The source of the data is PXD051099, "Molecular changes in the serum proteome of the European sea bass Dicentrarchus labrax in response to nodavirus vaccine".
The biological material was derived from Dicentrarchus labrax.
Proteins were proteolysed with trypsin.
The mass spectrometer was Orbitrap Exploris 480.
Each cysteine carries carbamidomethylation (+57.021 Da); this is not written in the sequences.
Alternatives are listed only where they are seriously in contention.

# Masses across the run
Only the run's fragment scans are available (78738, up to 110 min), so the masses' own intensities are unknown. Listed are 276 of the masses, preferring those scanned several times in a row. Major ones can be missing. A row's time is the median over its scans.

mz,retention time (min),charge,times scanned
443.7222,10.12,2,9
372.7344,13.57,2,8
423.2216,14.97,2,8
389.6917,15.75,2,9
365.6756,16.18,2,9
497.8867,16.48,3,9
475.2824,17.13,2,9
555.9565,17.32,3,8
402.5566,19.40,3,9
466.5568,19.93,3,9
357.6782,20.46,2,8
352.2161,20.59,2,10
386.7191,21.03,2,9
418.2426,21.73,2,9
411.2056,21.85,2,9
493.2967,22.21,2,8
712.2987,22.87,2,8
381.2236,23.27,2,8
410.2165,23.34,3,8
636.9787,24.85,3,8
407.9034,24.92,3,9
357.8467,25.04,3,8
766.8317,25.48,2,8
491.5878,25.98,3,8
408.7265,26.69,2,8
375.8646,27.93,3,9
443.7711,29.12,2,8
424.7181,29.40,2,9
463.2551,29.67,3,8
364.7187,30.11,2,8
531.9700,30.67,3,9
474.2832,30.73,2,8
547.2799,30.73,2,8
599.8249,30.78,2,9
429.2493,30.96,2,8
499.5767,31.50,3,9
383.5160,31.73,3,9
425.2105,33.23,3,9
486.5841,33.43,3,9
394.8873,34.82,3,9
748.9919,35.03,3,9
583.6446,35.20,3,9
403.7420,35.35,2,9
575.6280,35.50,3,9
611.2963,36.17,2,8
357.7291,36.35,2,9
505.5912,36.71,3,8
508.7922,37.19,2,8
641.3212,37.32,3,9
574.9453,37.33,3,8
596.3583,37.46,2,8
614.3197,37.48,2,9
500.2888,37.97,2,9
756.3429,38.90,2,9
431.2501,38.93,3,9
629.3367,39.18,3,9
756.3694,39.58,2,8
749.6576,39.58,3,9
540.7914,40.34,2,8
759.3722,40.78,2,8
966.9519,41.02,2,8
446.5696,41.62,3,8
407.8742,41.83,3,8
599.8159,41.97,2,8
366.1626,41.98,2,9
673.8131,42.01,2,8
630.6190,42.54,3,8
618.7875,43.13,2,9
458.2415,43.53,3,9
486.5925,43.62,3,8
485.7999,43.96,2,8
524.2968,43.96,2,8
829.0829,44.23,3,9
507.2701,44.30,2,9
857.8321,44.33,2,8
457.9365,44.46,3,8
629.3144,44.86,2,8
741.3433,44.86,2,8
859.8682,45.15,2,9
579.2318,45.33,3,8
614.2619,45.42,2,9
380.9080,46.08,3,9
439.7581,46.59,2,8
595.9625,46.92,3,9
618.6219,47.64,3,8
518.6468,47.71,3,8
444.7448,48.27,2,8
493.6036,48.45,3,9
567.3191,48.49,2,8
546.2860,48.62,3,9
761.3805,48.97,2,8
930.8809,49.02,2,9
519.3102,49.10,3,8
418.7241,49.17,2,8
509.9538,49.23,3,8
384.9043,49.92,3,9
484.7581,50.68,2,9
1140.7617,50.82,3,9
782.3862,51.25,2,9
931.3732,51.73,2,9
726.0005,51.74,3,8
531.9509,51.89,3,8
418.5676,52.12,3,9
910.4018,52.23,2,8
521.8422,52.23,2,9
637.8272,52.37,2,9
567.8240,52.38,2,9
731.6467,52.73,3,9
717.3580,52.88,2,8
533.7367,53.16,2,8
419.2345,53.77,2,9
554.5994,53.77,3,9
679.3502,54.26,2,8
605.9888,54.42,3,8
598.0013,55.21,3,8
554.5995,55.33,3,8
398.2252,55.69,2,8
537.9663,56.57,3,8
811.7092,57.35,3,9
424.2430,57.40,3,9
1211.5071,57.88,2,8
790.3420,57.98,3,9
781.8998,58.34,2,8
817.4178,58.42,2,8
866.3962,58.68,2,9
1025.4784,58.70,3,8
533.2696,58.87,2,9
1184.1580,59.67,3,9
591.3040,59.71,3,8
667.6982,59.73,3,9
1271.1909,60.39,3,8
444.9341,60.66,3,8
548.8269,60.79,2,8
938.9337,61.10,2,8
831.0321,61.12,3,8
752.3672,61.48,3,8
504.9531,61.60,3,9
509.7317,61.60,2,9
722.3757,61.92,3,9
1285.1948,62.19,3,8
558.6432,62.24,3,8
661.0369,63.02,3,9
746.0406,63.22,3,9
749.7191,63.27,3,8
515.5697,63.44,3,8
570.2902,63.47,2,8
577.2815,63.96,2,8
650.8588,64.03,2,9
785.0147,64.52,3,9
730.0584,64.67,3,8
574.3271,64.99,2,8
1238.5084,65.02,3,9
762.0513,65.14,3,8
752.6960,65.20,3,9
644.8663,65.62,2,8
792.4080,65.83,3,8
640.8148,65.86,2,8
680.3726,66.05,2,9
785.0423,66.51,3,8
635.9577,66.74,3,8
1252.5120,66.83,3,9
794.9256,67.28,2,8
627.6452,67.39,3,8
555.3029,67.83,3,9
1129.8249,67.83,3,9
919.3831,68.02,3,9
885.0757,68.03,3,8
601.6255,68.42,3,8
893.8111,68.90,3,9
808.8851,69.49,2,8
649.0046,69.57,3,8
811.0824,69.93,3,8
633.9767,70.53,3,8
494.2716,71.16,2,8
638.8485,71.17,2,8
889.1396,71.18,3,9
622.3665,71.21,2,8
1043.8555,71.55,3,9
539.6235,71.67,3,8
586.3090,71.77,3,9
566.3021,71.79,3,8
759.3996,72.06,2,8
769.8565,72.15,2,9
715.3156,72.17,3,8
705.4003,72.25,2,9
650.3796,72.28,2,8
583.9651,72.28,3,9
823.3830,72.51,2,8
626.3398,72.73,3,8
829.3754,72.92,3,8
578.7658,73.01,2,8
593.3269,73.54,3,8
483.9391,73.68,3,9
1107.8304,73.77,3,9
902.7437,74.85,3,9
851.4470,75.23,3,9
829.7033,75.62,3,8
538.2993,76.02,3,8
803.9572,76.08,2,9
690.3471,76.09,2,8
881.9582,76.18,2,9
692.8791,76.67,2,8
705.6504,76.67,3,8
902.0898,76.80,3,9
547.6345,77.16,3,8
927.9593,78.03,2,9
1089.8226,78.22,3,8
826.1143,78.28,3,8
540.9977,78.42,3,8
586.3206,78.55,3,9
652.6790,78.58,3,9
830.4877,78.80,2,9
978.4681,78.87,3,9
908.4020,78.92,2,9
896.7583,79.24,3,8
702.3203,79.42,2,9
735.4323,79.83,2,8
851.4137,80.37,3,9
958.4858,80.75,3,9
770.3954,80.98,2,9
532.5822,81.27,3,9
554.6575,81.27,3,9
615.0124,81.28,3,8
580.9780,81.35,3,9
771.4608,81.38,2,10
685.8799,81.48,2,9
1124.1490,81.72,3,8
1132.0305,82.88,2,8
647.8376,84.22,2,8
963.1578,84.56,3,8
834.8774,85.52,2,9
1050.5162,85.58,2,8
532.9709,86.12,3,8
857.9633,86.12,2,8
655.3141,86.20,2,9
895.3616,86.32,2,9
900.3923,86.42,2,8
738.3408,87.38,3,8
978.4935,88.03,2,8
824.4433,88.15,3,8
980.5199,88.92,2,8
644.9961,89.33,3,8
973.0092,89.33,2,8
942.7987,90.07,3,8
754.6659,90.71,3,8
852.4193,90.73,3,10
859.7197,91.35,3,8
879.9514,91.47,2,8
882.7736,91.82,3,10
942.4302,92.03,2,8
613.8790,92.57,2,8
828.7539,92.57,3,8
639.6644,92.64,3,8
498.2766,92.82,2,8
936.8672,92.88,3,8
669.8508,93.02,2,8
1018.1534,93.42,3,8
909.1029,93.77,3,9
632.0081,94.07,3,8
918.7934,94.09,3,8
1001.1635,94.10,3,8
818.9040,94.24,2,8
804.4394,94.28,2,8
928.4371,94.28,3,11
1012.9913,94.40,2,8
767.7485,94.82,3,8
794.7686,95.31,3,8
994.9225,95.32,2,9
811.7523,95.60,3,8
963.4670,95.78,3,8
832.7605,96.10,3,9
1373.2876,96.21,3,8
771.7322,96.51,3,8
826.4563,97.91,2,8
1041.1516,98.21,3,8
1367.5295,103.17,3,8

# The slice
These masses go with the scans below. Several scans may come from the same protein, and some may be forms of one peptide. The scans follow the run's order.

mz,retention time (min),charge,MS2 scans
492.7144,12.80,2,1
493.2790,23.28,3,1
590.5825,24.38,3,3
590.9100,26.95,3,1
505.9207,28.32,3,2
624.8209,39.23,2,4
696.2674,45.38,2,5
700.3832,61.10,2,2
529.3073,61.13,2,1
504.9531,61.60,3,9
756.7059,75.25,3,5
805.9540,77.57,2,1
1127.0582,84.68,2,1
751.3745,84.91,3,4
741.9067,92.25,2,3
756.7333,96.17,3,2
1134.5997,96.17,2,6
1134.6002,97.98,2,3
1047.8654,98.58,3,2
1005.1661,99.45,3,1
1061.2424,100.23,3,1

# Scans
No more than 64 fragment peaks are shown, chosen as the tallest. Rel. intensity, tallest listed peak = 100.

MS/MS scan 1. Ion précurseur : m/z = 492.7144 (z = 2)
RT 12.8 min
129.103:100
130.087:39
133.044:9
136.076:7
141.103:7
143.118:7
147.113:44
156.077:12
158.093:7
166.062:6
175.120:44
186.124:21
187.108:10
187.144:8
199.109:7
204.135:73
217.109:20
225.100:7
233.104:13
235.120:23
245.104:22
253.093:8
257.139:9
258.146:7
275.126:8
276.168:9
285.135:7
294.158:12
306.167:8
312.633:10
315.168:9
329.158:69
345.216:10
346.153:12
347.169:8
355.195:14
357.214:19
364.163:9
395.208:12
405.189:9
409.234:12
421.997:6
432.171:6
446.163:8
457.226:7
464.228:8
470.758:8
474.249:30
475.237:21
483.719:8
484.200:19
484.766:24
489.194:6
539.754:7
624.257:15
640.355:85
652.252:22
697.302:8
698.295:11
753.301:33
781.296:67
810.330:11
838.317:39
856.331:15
Peak identities: 129.103 (y1-H2O), 130.087 (y1-NH3), 133.044 (a1), 136.076 (immonium Y), 147.113 (y1), 186.124 (y2-H2O), 187.108 (y2-NH3), 204.135 (y2), 315.168 (y3-H2O), 329.158 (DRG internal), 432.171 (b3), 484.200 (prec-NH3²⁺), 489.194 (b4), 624.257 (a5), 652.252 (b5), 753.301 (a6), 781.296 (b6), 838.317 (b7)
Putative peptide: CDRGYEGK
Conf.: 98%
Protein: Vitamin K-dependent protein C (proca, A0A8P4KGN8)

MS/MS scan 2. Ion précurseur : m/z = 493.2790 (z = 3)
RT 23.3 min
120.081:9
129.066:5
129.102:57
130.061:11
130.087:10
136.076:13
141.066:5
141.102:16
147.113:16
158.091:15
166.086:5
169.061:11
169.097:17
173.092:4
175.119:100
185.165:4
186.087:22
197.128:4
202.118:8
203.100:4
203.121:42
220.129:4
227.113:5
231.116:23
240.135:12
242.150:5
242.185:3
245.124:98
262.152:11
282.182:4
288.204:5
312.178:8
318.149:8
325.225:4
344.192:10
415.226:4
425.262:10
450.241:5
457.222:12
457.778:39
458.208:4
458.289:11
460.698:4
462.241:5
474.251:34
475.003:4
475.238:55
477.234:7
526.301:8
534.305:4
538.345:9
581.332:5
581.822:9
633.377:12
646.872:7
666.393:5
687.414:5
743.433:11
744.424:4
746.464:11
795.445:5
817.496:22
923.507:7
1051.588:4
Peak identities: 158.091 (a2), 169.061 (b2-NH3), 175.119 (y1), 186.087 (b2), 312.178 (y2), 425.262 (y3), 526.301 (y8²⁺), 538.345 (y4), 581.332 (y9-H2O²⁺), 581.822 (y9-NH3²⁺), 646.872 (y10²⁺), 666.393 (y5), 795.445 (y6), 923.507 (y7), 1051.588 (y8)
Putative peptide: GQLQKQEQLLHR
Conf.: 99%
Protein: Fibrinogen-like protein 1 (A0A8C4EV98)
Apparently also in the isolation window: APAIVCVKK [z=2] - 147.113 (y1), 169.097 (b2), 240.135 (b3), 534.305 (y4), 633.377 (y5), 817.496 (y7)

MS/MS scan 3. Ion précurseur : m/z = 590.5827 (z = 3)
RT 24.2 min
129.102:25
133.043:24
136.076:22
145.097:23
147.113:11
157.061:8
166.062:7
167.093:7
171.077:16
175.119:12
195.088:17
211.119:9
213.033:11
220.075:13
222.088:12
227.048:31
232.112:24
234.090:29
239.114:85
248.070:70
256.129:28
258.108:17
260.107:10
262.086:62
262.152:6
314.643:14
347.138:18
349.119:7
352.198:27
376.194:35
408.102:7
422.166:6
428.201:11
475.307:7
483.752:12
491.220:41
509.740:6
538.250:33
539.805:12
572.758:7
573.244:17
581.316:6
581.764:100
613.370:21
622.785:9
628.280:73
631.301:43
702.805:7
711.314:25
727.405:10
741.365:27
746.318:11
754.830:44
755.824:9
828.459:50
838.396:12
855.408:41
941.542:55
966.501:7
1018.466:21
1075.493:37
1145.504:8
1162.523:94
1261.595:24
Peak identities: 133.043 (immonium C(cam)), 136.076 (immonium Y), 175.119 (y1), 220.075 (CS-CO internal), 232.112 (CV-CO internal), 234.090 (a2), 248.070 (CS internal), 260.107 (CV internal), 262.086 (b2), 262.152 (y2), 314.643 (y5²⁺), 347.138 (SCV internal), 349.119 (b3), 376.194 (y3), 408.102 (CSC internal), 422.166 (SGYN internal), 491.220 (y4), 509.740 (y8²⁺), 538.250 (y9²⁺), 572.758 (y10-H2O²⁺), 581.764 (y10²⁺), 622.785 (y11-NH3²⁺), 628.280 (y5), 631.301 (y11²⁺), 702.805 (y12-NH3²⁺), 711.314 (y12²⁺), 741.365 (y6), 746.318 (y13-NH3²⁺), 754.830 (y13²⁺), 855.408 (y7), 1018.466 (y8), 1075.493 (y9), 1145.504 (y10-NH3), 1162.523 (y10), 1261.595 (y11)
Putative peptide: TCSCVSGYNLHDNSR
Conf.: 99%
Protein: Vitamin K-dependent protein C (proca, A0A8P4KGN8)
Apparently also in the isolation window: THITNPAQGLK [z=2] - 147.113 (y1), 239.114 (b2), 352.198 (b3), 613.370 (y6), 727.405 (y7), 828.459 (y8), 941.542 (y9)

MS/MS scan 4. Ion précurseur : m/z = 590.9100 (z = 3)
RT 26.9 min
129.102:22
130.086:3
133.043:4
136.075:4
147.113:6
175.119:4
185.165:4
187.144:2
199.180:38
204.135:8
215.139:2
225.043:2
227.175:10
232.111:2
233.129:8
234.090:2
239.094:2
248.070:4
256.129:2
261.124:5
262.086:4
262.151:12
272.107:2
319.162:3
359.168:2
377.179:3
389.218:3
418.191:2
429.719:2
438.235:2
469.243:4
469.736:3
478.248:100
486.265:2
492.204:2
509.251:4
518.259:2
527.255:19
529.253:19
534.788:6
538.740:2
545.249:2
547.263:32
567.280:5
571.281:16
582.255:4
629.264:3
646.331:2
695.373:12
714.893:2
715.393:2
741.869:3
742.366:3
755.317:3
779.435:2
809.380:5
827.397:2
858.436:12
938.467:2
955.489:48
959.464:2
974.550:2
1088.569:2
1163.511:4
Relative to scan 3, this peptide measures about 0.98 Da heavier. Shared peaks include scan 3's b2, y1 and y2. Shifted by that mass, divided by the ion's charge: that scan's y3 to 377.179, y4 to 492.204, y5 to 629.264, y9²⁺ to 538.740, y10 to 1163.511.
Peak identities: 133.043 (immonium C(cam)), 136.075 (immonium Y), 175.119 (y1), 234.090 (a2), 262.086 (b2), 262.151 (y2), 359.168 (y3-H2O), 377.179 (y3), 492.204 (y4), 538.740 (y9²⁺), 582.255 (y10²⁺), 629.264 (y5), 755.317 (y13²⁺), 1163.511 (y10)
Putative peptide: TCSCVSGYNLHDN[Deamidated]SR
Conf.: 90%
Protein: Vitamin K-dependent protein C (proca, A0A8P4KGN8)

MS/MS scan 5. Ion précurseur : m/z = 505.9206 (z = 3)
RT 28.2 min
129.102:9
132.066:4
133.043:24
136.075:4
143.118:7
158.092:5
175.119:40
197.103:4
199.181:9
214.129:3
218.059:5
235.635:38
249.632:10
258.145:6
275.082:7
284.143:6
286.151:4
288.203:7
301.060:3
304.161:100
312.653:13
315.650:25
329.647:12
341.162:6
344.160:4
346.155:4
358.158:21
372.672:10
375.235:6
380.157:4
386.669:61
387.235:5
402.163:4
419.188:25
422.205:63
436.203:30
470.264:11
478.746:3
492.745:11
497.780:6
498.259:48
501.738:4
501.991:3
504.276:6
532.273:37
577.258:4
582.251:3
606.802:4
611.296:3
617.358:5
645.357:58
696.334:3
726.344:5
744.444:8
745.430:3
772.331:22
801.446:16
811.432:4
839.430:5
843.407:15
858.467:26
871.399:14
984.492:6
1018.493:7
Peak identities: 133.043 (immonium C(cam)), 158.092 (y1-NH3), 175.119 (y1), 197.103 (b2-NH3), 214.129 (b2), 218.059 (CG internal), 249.632 (b4²⁺), 275.082 (CGG internal), 286.151 (y2-H2O), 304.161 (y2), 329.647 (b5²⁺), 358.158 (b6²⁺), 386.669 (b7²⁺), 402.163 (y3-NH3), 419.188 (y3), 436.203 (b8²⁺), 470.264 (a4), 492.745 (b9²⁺), 498.259 (b4), 532.273 (y4), 606.802 (b11²⁺), 645.357 (y5), 772.331 (b7), 801.446 (y7), 843.407 (a8), 858.467 (y8), 871.399 (b8), 984.492 (b9), 1018.493 (y9)
Putative peptide: GRFHCGGVLIDER
Conf.: 99%
Protein: Vitamin K-dependent protein C (proca, A0A8P4KGN8)

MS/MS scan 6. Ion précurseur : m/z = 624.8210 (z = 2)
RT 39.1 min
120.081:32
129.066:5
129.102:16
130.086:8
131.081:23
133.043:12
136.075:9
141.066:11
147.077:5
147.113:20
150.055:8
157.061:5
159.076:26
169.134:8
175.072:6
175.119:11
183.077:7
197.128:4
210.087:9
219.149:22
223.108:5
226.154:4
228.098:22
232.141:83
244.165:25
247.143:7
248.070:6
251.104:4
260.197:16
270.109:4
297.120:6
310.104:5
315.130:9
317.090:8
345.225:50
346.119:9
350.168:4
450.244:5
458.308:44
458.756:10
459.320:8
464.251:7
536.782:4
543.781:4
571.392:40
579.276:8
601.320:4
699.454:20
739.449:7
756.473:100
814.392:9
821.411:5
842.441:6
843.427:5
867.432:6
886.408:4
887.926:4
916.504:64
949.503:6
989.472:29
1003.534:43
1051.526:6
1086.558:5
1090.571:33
Peak identities: 131.081 (a2), 133.043 (immonium C(cam)), 141.066 (b2-H2O), 147.077 (SS-CO internal), 157.061 (SS-H2O internal), 159.076 (b2), 175.072 (SS internal), 175.119 (y1), 228.098 (b3-H2O), 232.141 (y2), 248.070 (SC internal), 315.130 (b4-H2O), 345.225 (y3), 346.119 (CGQ internal), 450.244 (y8-NH3²⁺), 458.308 (y4), 458.756 (y8²⁺), 536.782 (y10-H2O²⁺), 571.392 (y5), 699.454 (y6), 739.449 (y7-NH3), 756.473 (y7), 886.408 (b9-H2O), 916.504 (y8), 1003.534 (y9), 1090.571 (y10)
Putative peptide: GTSSCGQLLIGR
Conf.: 99%
Protein: Vitamin K-dependent protein C (proca, A0A8P4KGN8)
Apparently also in the isolation window: VFSYYQHKLEDGYPK [z=3] - 147.113 (y1), 244.165 (y2), 247.143 (b2), 464.251 (y4), 579.276 (y5), 949.503 (y8), 1086.558 (y9)

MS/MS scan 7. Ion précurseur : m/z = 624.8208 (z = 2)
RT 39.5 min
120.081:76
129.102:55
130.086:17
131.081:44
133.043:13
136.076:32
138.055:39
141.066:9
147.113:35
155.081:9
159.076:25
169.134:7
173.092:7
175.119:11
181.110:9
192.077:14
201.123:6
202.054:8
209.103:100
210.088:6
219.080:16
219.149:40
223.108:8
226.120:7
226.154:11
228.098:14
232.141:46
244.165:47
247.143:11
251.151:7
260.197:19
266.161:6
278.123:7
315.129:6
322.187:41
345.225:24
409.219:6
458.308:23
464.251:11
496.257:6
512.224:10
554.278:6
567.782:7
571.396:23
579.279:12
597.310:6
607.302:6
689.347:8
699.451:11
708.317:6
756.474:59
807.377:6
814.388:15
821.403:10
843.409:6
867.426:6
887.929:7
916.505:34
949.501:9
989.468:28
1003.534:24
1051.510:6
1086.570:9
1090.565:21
Same precursor as scan 6 and at about the same time. Shared peaks include scan 6's y3, y4, y5, y6, y7, y8, y9 and y10.
Peak identities: 131.081 (a2), 133.043 (immonium C(cam)), 141.066 (b2-H2O), 159.076 (b2), 175.119 (y1), 228.098 (b3-H2O), 232.141 (y2), 315.129 (b4-H2O), 345.225 (y3), 458.308 (y4), 571.396 (y5), 699.451 (y6), 756.474 (y7), 916.505 (y8), 1003.534 (y9), 1090.565 (y10)
Putative peptide: GTSSCGQLLIGR
Conf.: 99%
Protein: Vitamin K-dependent protein C (proca, A0A8P4KGN8)
Apparently also in the isolation window: VFSYYQHKLEDGYPK [z=3] - 147.113 (y1), 244.165 (y2), 247.143 (b2), 464.251 (y4), 579.279 (y5), 708.317 (y6), 821.403 (y7), 949.501 (y8)

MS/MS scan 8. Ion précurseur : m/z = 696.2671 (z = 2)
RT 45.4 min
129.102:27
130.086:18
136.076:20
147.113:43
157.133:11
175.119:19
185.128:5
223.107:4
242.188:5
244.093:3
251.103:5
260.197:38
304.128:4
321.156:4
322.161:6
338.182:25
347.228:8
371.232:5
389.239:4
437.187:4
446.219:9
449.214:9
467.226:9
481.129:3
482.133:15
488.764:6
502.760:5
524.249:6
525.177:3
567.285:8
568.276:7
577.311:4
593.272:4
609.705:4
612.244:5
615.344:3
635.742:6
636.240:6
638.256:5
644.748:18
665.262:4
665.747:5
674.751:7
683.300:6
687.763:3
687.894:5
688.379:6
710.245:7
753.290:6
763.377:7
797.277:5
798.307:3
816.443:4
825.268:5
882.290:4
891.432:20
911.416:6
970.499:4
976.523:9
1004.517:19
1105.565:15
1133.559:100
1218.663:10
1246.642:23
Peak identities: none made
Putative peptide: unassigned

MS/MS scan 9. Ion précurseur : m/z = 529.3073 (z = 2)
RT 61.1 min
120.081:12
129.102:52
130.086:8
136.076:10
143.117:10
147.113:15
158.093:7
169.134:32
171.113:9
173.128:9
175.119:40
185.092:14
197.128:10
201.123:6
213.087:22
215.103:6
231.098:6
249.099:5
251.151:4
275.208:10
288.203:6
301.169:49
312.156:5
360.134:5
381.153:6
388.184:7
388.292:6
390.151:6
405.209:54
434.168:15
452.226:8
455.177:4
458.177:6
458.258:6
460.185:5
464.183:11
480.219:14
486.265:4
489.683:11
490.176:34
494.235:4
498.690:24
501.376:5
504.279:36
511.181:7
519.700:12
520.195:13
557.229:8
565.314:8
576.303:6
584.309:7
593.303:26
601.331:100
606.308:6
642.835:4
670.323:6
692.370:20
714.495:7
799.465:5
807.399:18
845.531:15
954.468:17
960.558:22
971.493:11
Peak identities: 129.102 (y1-H2O), 130.086 (y1-NH3), 147.113 (y1), 185.092 (a2), 213.087 (b2), 275.208 (y2), 388.292 (y3), 501.376 (y4), 670.323 (b6), 714.495 (y6), 845.531 (y7), 960.558 (y8)
Putative peptide: PDMNVLLKK
Conf.: 99%
Protein: Serpin peptidase inhibitor, clade G (C1 inhibitor), member 1 (serping1, A0A8C4IUI1)

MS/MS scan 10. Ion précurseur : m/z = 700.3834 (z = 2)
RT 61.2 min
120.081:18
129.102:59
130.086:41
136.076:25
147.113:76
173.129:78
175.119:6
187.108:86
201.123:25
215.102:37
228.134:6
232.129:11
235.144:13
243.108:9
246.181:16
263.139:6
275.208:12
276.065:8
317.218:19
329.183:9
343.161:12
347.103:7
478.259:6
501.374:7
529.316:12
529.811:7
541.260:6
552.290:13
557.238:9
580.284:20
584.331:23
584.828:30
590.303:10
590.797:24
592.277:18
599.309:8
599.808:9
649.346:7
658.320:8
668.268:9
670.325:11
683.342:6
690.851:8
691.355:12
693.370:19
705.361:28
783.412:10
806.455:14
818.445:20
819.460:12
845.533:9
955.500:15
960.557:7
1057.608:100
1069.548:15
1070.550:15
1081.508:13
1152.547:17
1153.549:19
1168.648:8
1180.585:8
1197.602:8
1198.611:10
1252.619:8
Relative to scan 9, this peptide measures about 342.15 Da heavier. Shared peaks include scan 9's y1, y2, y4, y7 and y8.
Peak identities: 129.102 (y1-H2O), 130.086 (y1-NH3), 147.113 (y1), 187.108 (a2), 215.102 (b2), 275.208 (y2), 343.161 (b3), 501.374 (y4), 557.238 (PDMNV internal), 584.331 (y10-H2O²⁺), 584.828 (y10-NH3²⁺), 668.268 (b6-H2O), 670.325 (PDMNVL internal), 845.533 (y7), 960.557 (y8), 1057.608 (y9), 1168.648 (y10-NH3)
Putative peptide: DVQPDMNVLLKK
Conf.: 99%
Protein: Serpin peptidase inhibitor, clade G (C1 inhibitor), member 1 (serping1, A0A8C4IUI1)

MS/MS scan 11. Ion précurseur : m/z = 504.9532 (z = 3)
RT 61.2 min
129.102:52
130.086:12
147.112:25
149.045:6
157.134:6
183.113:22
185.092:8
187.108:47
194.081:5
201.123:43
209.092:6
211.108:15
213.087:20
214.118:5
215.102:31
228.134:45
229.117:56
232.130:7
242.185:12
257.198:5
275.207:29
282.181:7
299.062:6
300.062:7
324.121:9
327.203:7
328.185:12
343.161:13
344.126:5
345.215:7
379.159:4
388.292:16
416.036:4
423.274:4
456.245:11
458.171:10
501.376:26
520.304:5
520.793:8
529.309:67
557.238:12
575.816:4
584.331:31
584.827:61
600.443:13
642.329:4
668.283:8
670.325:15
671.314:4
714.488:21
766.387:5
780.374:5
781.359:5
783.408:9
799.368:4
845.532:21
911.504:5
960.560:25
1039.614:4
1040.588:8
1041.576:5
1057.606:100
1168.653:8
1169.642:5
Relative to scan 10, this peptide measures about 113.09 Da heavier. The peaks in common include scan 10's y1, y2, y4, y7, y8 and y9. Shifted by that mass: that scan's b2 to 328.185 (b3 here), b3 to 456.245 (b4 here).
Peak identities: 129.102 (y1-H2O), 130.086 (y1-NH3), 147.112 (y1), 185.092 (PD-CO internal), 187.108 (DV-CO internal), 201.123 (a2), 211.108 (b2-H2O), 213.087 (PD internal), 214.118 (NV internal), 215.102 (DV internal), 228.134 (VQ internal), 229.117 (b2), 242.185 (LK internal), 257.198 (y2-H2O), 275.207 (y2), 327.203 (NVL internal), 328.185 (b3), 343.161 (DVQ internal), 344.126 (PDM internal), 388.292 (y3), 423.274 (y7²⁺), 456.245 (b4), 458.171 (PDMN internal), 501.376 (y4), 520.304 (y9-H2O²⁺), 520.793 (y9-NH3²⁺), 529.309 (y9²⁺), 557.238 (PDMNV internal), 584.331 (y10-H2O²⁺), 584.827 (y10-NH3²⁺), 600.443 (y5), 670.325 (PDMNVL internal), 714.488 (y6), 781.359 (b7-H2O), 799.368 (b7), 845.532 (y7), 960.560 (y8), 1039.614 (y9-H2O), 1040.588 (y9-NH3), 1057.606 (y9), 1168.653 (y10-NH3)
Putative peptide: LDVQPDMNVLLKK
Conf.: 99%
Protein: Serpin peptidase inhibitor, clade G (C1 inhibitor), member 1 (serping1, A0A8C4IUI1)

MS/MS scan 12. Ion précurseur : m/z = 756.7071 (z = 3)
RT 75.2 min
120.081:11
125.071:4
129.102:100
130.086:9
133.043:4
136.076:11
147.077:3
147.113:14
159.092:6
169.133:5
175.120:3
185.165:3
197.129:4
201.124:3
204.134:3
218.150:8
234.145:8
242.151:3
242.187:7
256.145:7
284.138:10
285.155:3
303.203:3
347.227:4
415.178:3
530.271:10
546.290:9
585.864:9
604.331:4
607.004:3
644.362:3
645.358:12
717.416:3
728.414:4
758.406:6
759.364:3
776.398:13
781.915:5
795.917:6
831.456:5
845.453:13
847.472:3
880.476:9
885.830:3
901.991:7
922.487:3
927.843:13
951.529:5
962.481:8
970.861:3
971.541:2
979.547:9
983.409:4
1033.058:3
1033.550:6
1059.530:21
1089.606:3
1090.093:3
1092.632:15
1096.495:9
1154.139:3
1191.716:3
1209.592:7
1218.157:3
Peak identities: 129.102 (y1-H2O), 130.086 (y1-NH3), 136.076 (immonium Y), 147.077 (a2), 147.113 (y1), 159.092 (immonium W), 204.134 (y2), 284.138 (b5²⁺), 303.203 (y3), 415.178 (PWM internal), 530.271 (y10²⁺), 546.290 (y6), 645.358 (y7), 759.364 (y8-NH3), 776.398 (y8), 962.481 (y9), 983.409 (b9), 1059.530 (y10), 1096.495 (b10), 1209.592 (b11)
Putative peptide: SSYTKPM[Oxidation]DGLLPWMVGGEVGK
Conf.: 99%
Protein: Vitamin K-dependent protein C (proca, A0A8P4KGN8)

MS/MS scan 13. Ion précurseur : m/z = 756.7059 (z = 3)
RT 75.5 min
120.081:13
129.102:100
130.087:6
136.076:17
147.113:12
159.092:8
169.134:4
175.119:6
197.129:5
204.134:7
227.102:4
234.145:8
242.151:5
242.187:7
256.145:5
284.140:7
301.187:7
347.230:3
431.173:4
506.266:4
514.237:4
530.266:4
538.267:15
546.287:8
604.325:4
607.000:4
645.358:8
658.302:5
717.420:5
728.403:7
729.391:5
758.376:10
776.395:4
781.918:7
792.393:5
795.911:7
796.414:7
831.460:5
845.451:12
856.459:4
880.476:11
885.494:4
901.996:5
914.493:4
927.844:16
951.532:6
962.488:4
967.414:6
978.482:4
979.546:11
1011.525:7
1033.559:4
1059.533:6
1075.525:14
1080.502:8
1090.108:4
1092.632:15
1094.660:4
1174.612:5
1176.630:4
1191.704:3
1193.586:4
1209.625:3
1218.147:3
The same precursor as scan 12 and at about the same time. A modification may sit on another residue here, which would move the fragments between the two sites. Shared peaks include scan 12's b5²⁺, y1, y2, y6 and y7.
Peak identities: 129.102 (y1-H2O), 130.087 (y1-NH3), 136.076 (immonium Y), 147.113 (y1), 159.092 (immonium W), 204.134 (y2), 284.140 (b5²⁺), 431.173 (PWM[Oxidation] internal), 506.266 (y10-CH4SO²⁺), 514.237 (PMDGL internal), 538.267 (y10²⁺), 546.287 (y6), 645.358 (y7), 792.393 (y8), 967.414 (b9), 978.482 (y9), 1011.525 (y10-CH4SO), 1075.525 (y10), 1080.502 (b10), 1193.586 (b11)
Putative peptide: SSYTKPMDGLLPWM[Oxidation]VGGEVGK
Conf.: 99%
Protein: Vitamin K-dependent protein C (proca, A0A8P4KGN8)

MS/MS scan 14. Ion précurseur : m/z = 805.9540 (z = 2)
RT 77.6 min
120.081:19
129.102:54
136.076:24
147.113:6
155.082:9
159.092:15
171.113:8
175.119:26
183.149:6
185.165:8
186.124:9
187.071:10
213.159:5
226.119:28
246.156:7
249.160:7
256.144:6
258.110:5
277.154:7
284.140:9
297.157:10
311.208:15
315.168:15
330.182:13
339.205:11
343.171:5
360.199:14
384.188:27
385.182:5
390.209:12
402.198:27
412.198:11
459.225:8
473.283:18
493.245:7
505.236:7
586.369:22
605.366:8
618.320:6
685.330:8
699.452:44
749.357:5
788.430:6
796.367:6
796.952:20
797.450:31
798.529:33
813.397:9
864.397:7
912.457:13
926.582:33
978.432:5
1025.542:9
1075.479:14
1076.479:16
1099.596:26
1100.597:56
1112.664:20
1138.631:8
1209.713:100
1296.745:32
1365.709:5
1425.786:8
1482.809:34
Peak identities: 159.092 (immonium W), 175.119 (y1), 185.165 (VL-CO internal), 186.124 (b2), 187.071 (GE internal), 213.159 (VL internal), 246.156 (y2), 256.144 (PW-CO internal), 284.140 (PW internal), 297.157 (b3-H2O), 315.168 (b3), 343.171 (y3-NH3), 360.199 (y3), 384.188 (b4-H2O), 402.198 (b4), 412.198 (PWQ internal), 473.283 (y4), 586.369 (y5), 605.366 (y10²⁺), 685.330 (b6), 699.452 (y6), 796.367 (b7-NH3), 796.952 (prec-H2O²⁺), 797.450 (prec-NH3²⁺), 798.529 (y7), 813.397 (b7), 912.457 (b8), 926.582 (y8), 1025.542 (b9), 1112.664 (y9), 1138.631 (b10), 1209.713 (y10), 1296.745 (y11), 1425.786 (y12), 1482.809 (y13)
Putative peptide: KGESPWQVLLLNAR
Conf.: 99%
Protein: Vitamin K-dependent protein C (proca, A0A8P4KGN8)

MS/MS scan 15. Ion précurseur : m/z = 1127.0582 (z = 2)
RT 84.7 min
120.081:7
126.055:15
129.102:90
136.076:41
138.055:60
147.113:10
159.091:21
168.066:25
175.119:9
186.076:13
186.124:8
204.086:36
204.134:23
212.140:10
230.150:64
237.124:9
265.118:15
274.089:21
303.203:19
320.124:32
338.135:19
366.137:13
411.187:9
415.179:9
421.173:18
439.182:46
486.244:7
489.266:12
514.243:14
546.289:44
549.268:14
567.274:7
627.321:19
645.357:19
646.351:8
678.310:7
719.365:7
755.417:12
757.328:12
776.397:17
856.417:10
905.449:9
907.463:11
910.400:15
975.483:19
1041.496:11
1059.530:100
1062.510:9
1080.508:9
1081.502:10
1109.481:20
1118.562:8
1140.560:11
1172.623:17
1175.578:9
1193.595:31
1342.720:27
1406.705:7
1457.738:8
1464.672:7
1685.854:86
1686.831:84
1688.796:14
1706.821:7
Peak identities: 129.102 (y1-H2O), 136.076 (immonium Y), 147.113 (y1), 159.091 (immonium W), 186.124 (y2-H2O), 204.134 (y2), 212.140 (TK-H2O internal), 230.150 (TK internal), 237.124 (YT-CO internal), 265.118 (YT internal), 303.203 (y3), 320.124 (b3-H2O), 338.135 (b3), 411.187 (a4), 415.179 (PWM internal), 421.173 (b4-H2O), 439.182 (b4), 489.266 (y5), 546.289 (y6), 549.268 (b5-H2O), 567.274 (b5), 627.321 (PMDGLL internal), 645.357 (y7), 776.397 (y8), 907.463 (y17²⁺), 910.400 (b8), 1059.530 (y10), 1080.508 (b10), 1172.623 (y11), 1175.578 (b11-H2O), 1193.595 (b11), 1342.720 (y13), 1457.738 (y14), 1685.854 (y16), 1706.821 (b15)
Putative peptide: SSYTKPMDGLLPWMVGGEVGK with an M+1 precursor
Conf.: 99%
Protein: Vitamin K-dependent protein C (proca, A0A8P4KGN8)

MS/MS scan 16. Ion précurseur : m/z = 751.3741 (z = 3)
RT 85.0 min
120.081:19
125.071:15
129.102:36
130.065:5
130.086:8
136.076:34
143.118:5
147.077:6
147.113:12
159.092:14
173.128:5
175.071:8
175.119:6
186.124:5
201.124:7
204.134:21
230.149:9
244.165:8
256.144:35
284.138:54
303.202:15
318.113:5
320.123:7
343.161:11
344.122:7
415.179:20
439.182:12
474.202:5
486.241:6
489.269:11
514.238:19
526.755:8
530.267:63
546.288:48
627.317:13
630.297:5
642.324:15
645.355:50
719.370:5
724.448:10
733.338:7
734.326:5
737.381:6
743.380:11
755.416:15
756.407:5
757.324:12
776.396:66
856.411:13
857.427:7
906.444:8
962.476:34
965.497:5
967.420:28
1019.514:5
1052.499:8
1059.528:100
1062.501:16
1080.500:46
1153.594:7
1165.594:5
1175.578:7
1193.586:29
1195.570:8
Relative to scan 13, this peptide measures about 16.00 Da lighter. The peaks in common include scan 13's b9, b10, b11, y1, y2, y6 and y7. Moved by the same mass, divided by the ion's charge: that scan's y8 to 776.396, y9 to 962.476, y10 to 1059.528, y10²⁺ to 530.267.
Peak identities: 129.102 (y1-H2O), 130.086 (y1-NH3), 136.076 (immonium Y), 147.077 (a2), 147.113 (y1), 159.092 (immonium W), 175.071 (b2), 186.124 (y2-H2O), 204.134 (y2), 230.149 (TK internal), 256.144 (PW-CO internal), 284.138 (PW internal), 303.202 (y3), 320.123 (b3-H2O), 343.161 (VGGE internal), 415.179 (PWM internal), 439.182 (b4), 489.269 (y5), 530.267 (y10²⁺), 546.288 (y6), 627.317 (PMDGLL internal), 645.355 (y7), 776.396 (y8), 962.476 (y9), 967.420 (b9), 1059.528 (y10), 1062.501 (b10-H2O), 1080.500 (b10), 1165.594 (a11), 1175.578 (b11-H2O), 1193.586 (b11)
Putative peptide: SSYTKPMDGLLPWMVGGEVGK
Conf.: 99%
Protein: Vitamin K-dependent protein C (proca, A0A8P4KGN8)

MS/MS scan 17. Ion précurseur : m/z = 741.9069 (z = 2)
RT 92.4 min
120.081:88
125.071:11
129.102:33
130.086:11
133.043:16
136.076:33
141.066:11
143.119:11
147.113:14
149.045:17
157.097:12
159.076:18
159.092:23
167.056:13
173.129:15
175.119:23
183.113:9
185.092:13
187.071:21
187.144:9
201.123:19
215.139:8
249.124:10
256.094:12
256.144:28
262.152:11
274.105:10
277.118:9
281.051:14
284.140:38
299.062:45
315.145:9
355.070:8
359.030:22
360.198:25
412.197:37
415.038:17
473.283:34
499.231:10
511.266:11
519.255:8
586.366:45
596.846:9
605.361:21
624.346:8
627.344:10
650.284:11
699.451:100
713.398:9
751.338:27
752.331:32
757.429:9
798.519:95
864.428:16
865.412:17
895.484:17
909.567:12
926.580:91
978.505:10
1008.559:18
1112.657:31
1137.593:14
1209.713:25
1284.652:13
Relative to scan 14, this peptide measures about 128.09 Da lighter. Recurring here: that scan's y4, y5, y6, y7, y8, y9, y10 and y10²⁺. Shifted by that mass: that scan's b3 to 187.071 (b2 here), b4 to 274.105 (b3 here).
Peak identities: 157.097 (SP-CO internal), 159.076 (a2), 159.092 (immonium W), 175.119 (y1), 185.092 (SP internal), 187.071 (b2), 256.094 (b3-H2O), 256.144 (PW-CO internal), 274.105 (b3), 284.140 (PW internal), 315.145 (WQ internal), 360.198 (y3), 412.197 (PWQ internal), 473.283 (y4), 499.231 (SPWQ internal), 511.266 (PWQV internal), 586.366 (y5), 596.846 (y10-NH3²⁺), 605.361 (y10²⁺), 699.451 (y6), 713.398 (y12²⁺), 798.519 (y7), 926.580 (y8), 1112.657 (y9), 1209.713 (y10)
Putative peptide: GESPWQVLLLNAR
Conf.: 99%
Protein: Vitamin K-dependent protein C (proca, A0A8P4KGN8)

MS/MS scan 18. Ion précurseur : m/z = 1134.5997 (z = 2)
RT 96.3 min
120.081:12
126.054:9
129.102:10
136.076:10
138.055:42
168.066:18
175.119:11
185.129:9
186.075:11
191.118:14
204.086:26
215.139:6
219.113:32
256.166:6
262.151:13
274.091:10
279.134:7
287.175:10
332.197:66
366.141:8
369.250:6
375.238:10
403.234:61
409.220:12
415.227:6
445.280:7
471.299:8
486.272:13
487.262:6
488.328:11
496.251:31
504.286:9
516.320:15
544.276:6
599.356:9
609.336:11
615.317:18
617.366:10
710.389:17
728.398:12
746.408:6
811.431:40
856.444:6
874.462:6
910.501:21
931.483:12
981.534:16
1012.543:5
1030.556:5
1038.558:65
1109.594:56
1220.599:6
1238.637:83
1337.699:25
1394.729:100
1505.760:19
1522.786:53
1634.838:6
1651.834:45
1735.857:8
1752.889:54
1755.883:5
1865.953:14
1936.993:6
Peak identities: 120.081 (immonium F), 175.119 (y1), 185.129 (LA internal), 191.118 (a2), 215.139 (LT internal), 219.113 (b2), 262.151 (y2), 332.197 (b3), 375.238 (a4), 403.234 (b4), 409.220 (y3), 445.280 (FLAL internal), 496.251 (y4), 516.320 (b5), 599.356 (b6-H2O), 609.336 (y5), 617.366 (b6), 710.389 (y6), 728.398 (b7-H2O), 746.408 (b7), 811.431 (y7), 874.462 (b8), 910.501 (y8), 931.483 (b9), 981.534 (y9), 1012.543 (b10-H2O), 1030.556 (b10), 1038.558 (y10), 1109.594 (y11), 1238.637 (y12), 1337.699 (y13), 1394.729 (y14), 1505.760 (y15-NH3), 1522.786 (y15), 1651.834 (y16), 1735.857 (y17-NH3), 1752.889 (y17), 1865.953 (y18), 1936.993 (y19)
Putative peptide: AFLALTEQGVEAGAVTTLSFSR
Conf.: 99%
Protein: Serpin peptidase inhibitor, clade G (C1 inhibitor), member 1 (serping1, A0A8C4IUI1)

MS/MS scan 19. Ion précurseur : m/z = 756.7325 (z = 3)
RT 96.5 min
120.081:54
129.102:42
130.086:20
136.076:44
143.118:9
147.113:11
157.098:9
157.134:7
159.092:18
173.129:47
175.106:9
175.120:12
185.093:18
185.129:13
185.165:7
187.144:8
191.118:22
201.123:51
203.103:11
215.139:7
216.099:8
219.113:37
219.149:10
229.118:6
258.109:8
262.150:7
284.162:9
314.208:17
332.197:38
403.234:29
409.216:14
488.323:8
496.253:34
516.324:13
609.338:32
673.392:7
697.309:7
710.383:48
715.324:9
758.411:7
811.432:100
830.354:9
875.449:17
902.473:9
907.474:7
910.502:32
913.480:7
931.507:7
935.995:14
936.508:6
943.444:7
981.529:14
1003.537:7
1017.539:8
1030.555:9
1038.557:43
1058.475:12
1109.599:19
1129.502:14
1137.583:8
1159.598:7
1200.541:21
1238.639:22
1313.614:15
The same neutral mass as scan 18, in a different charge state and at about the same time. Shared peaks include scan 18's y5, y6, y7, y8, y9, y10, y11 and y12.
Peak identities: 120.081 (immonium F), 129.102 (GV-CO internal), 157.098 (GV internal), 157.134 (LA-CO internal), 173.129 (VT-CO internal), 175.106 (TT-CO internal), 175.120 (y1), 185.093 (TT-H2O internal), 185.129 (LA internal), 187.144 (LT-CO internal), 191.118 (a2), 201.123 (VT internal), 203.103 (TT internal), 215.139 (LT internal), 219.113 (b2), 229.118 (VE internal), 258.109 (EQ internal), 262.150 (y2), 332.197 (b3), 403.234 (b4), 409.216 (y3), 488.323 (a5), 496.253 (y4), 516.324 (b5), 609.338 (y5), 710.383 (y6), 811.432 (y7), 910.502 (y8), 913.480 (b9-H2O), 981.529 (y9), 1030.555 (b10), 1038.557 (y10), 1109.599 (y11), 1159.598 (b11), 1238.639 (y12)
Putative peptide: AFLALTEQGVEAGAVTTLSFSR
Conf.: 99%
Protein: Serpin peptidase inhibitor, clade G (C1 inhibitor), member 1 (serping1, A0A8C4IUI1)

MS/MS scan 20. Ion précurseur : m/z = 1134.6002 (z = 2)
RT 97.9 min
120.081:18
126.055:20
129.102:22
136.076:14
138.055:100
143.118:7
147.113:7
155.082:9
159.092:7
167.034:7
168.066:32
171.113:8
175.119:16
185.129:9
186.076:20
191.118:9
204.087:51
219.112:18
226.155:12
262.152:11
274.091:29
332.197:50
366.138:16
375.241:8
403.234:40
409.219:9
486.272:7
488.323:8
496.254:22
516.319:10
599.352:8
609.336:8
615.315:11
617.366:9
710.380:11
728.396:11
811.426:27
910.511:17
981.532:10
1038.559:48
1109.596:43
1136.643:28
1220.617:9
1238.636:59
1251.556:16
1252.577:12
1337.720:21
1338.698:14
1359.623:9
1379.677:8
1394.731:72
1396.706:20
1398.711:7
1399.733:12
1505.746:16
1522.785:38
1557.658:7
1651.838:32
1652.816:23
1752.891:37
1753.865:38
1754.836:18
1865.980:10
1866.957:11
Same precursor as scan 18, but 2 min later. The peaks in common include that scan's y11, y12, y13, y14, y15, y16, y17 and y18.
Peak identities: 120.081 (immonium F), 143.118 (AV-CO internal), 171.113 (AV internal), 175.119 (y1), 185.129 (LA internal), 191.118 (a2), 219.112 (b2), 262.152 (y2), 332.197 (b3), 375.241 (a4), 403.234 (b4), 409.219 (y3), 488.323 (a5), 496.254 (y4), 516.319 (b5), 599.352 (b6-H2O), 609.336 (y5), 617.366 (b6), 710.380 (y6), 728.396 (b7-H2O), 811.426 (y7), 910.511 (y8), 981.532 (y9), 1038.559 (y10), 1109.596 (y11), 1220.617 (y12-H2O), 1238.636 (y12), 1337.720 (y13), 1394.731 (y14), 1505.746 (y15-NH3), 1522.785 (y15), 1651.838 (y16), 1752.891 (y17), 1865.980 (y18)
Putative peptide: AFLALTEQGVEAGAVTTLSFSR
Conf.: 99%
Protein: Serpin peptidase inhibitor, clade G (C1 inhibitor), member 1 (serping1, A0A8C4IUI1)

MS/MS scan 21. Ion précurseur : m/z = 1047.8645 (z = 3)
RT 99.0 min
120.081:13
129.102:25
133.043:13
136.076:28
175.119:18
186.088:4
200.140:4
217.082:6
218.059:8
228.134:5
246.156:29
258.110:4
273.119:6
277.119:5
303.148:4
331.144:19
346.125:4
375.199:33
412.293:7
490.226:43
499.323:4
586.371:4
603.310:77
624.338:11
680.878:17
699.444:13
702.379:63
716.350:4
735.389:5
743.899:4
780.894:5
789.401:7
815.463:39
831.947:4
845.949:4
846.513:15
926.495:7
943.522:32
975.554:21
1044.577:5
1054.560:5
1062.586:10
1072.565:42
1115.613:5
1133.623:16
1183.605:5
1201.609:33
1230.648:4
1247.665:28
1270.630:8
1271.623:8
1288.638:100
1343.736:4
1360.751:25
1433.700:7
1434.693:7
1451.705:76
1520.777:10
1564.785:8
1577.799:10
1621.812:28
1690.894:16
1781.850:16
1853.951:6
Peak identities: 120.081 (immonium F), 133.043 (immonium C(cam)), 136.076 (immonium Y), 175.119 (y1), 186.088 (AN internal), 200.140 (NL-CO internal), 217.082 (ES internal), 218.059 (CG internal), 228.134 (NL internal), 246.156 (y2), 258.110 (EQ internal), 273.119 (SAN internal), 277.119 (FE internal), 331.144 (LCG internal), 346.125 (SEE internal), 375.199 (y3), 412.293 (b4), 490.226 (y4), 499.323 (b5), 603.310 (y5), 624.338 (b12²⁺), 680.878 (b13²⁺), 699.444 (b7), 702.379 (y6), 780.894 (b15-NH3²⁺), 789.401 (b15²⁺), 815.463 (y7), 845.949 (b16²⁺), 846.513 (b8), 926.495 (y8-NH3), 943.522 (y8), 975.554 (b9), 1044.577 (b10-H2O), 1054.560 (y9-H2O), 1062.586 (b10), 1072.565 (y9), 1115.613 (b11-H2O), 1133.623 (b11), 1183.605 (y10-H2O), 1201.609 (y10), 1230.648 (b12-NH3), 1247.665 (b12), 1270.630 (y11-H2O), 1271.623 (y11-NH3), 1288.638 (y11), 1360.751 (b13), 1433.700 (y12-H2O), 1434.693 (y12-H2O+i), 1451.705 (y12), 1520.777 (b14), 1564.785 (y13), 1577.799 (b15), 1621.812 (y14), 1690.894 (b16), 1781.850 (y15), 1853.951 (b17)
Putative peptide: KLGLSSLFESANLCGLYSEEQLVLDEAR
Conf.: 99%
Protein: Serpin peptidase inhibitor, clade G (C1 inhibitor), member 1 (serping1, A0A8C4IUI1)

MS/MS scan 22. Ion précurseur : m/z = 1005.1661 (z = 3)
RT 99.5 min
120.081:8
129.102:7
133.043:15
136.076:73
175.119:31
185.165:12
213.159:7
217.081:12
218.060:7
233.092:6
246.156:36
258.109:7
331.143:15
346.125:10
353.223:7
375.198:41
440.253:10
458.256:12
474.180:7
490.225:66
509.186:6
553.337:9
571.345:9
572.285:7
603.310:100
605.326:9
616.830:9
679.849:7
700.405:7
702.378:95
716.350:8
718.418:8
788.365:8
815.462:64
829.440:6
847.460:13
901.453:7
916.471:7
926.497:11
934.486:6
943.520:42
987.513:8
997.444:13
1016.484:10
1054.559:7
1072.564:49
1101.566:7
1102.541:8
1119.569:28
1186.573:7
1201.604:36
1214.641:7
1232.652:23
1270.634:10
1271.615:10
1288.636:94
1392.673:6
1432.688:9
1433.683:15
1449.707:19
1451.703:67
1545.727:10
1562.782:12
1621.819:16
Relative to scan 21, the neutral mass is about 128.10 Da lighter. Recurring here: scan 21's y6, y7, y8, y9, y10, y11, y12 and y14. Moved by the same mass: scan 21's b7 to 571.345 (b6 here), b8 to 718.418 (b7 here), b9 to 847.460 (b8 here), b10 to 934.486 (b9 here), b12 to 1119.569 (b11 here).
Peak identities: 120.081 (immonium F), 133.043 (immonium C(cam)), 136.076 (immonium Y), 175.119 (y1), 185.165 (LV-CO internal), 213.159 (LV internal), 217.081 (ES internal), 218.060 (CG internal), 246.156 (y2), 258.109 (EQ internal), 331.143 (LCG internal), 346.125 (SEE internal), 375.198 (y3), 440.253 (b5-H2O), 458.256 (b5), 474.180 (SEEQ internal), 490.225 (y4), 509.186 (YSEE internal), 553.337 (b6-H2O), 571.345 (b6), 603.310 (y5), 700.405 (b7-H2O), 702.378 (y6), 718.418 (b7), 815.462 (y7), 829.440 (b8-H2O), 847.460 (b8), 916.471 (b9-H2O), 926.497 (y8-NH3), 934.486 (b9), 943.520 (y8), 987.513 (b10-H2O), 1054.559 (y9-H2O), 1072.564 (y9), 1101.566 (b11-H2O), 1102.541 (b11-NH3), 1119.569 (b11), 1201.604 (y10), 1214.641 (b12-H2O), 1232.652 (b12), 1270.634 (y11-H2O), 1271.615 (y11-NH3), 1288.636 (y11), 1392.673 (b13), 1432.688 (b14-NH3), 1433.683 (y12-H2O), 1449.707 (b14), 1451.703 (y12), 1562.782 (b15), 1621.819 (y14)
Putative peptide: LGLSSLFESANLCGLYSEEQLVLDEAR
Conf.: 99%
Protein: Serpin peptidase inhibitor, clade G (C1 inhibitor), member 1 (serping1, A0A8C4IUI1)

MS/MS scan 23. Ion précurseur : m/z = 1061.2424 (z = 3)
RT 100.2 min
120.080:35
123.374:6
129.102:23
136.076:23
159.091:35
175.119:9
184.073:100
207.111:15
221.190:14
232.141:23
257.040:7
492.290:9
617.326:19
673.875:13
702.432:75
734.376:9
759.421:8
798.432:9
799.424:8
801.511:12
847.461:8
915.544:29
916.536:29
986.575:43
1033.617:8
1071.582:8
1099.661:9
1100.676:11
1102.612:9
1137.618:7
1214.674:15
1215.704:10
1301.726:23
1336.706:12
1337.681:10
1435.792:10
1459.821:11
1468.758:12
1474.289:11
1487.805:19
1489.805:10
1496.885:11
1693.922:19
Peak identities: 120.080 (immonium F), 159.091 (immonium W), 175.119 (y1), 207.111 (a2), 232.141 (y2), 492.290 (y4), 702.432 (y6), 734.376 (b13²⁺), 801.511 (y7), 847.461 (b15²⁺), 915.544 (y8), 986.575 (y9), 1099.661 (y10), 1214.674 (y11), 1301.726 (y12), 1336.706 (b12), 1487.805 (y13), 1693.922 (b15)
Putative peptide: SFPSFSALRPFVMLLWSDLANVPLFIGR with an M+1 precursor
Conf.: 90%
Protein: Serpin peptidase inhibitor, clade G (C1 inhibitor), member 1 (serping1, A0A8C4IUI1)

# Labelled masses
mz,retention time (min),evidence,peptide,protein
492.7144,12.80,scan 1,CDRGYEGK,proca
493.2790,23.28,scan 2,GQLQKQEQLLHR,Fibrinogen-like protein 1 (A0A8C4EV98)
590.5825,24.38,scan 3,TCSCVSGYNLHDNSR,proca
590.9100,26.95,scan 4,TCSCVSGYNLHDN[Deamidated]SR,proca
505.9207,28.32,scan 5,GRFHCGGVLIDER,proca
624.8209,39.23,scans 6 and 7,GTSSCGQLLIGR,proca
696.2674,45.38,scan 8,unknown,-
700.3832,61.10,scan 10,DVQPDMNVLLKK,serping1
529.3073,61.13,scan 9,PDMNVLLKK,serping1
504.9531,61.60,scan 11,LDVQPDMNVLLKK,serping1
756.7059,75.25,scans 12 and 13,SSYTKPM[Oxidation]DGLLPWMVGGEVGK,proca
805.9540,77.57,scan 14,KGESPWQVLLLNAR,proca
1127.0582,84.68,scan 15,SSYTKPMDGLLPWMVGGEVGK with an M+1 precursor,proca
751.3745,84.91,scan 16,SSYTKPMDGLLPWMVGGEVGK,proca
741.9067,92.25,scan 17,GESPWQVLLLNAR,proca
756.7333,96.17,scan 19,AFLALTEQGVEAGAVTTLSFSR,serping1
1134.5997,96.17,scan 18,AFLALTEQGVEAGAVTTLSFSR,serping1
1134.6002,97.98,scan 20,AFLALTEQGVEAGAVTTLSFSR,serping1
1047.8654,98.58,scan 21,KLGLSSLFESANLCGLYSEEQLVLDEAR,serping1
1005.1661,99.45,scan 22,LGLSSLFESANLCGLYSEEQLVLDEAR,serping1
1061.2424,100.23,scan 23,SFPSFSALRPFVMLLWSDLANVPLFIGR with an M+1 precursor,serping1

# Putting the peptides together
- Scans 1, 3, 4, 5, 6, 7, 12, 13, 14, 15, 16 and 17: 7 peptides of Vitamin K-dependent protein C (proca, A0A8P4KGN8). These scans cover residues 110-117, 149-163 and 169-228 of its 442 residues.
- Scans 9, 10, 11, 18, 19, 20, 21, 22 and 23: 7 peptides of Serpin peptidase inhibitor, clade G (C1 inhibitor), member 1 (serping1, A0A8C4IUI1). These scans cover residues 503-542 and 545-594 of its 598 residues.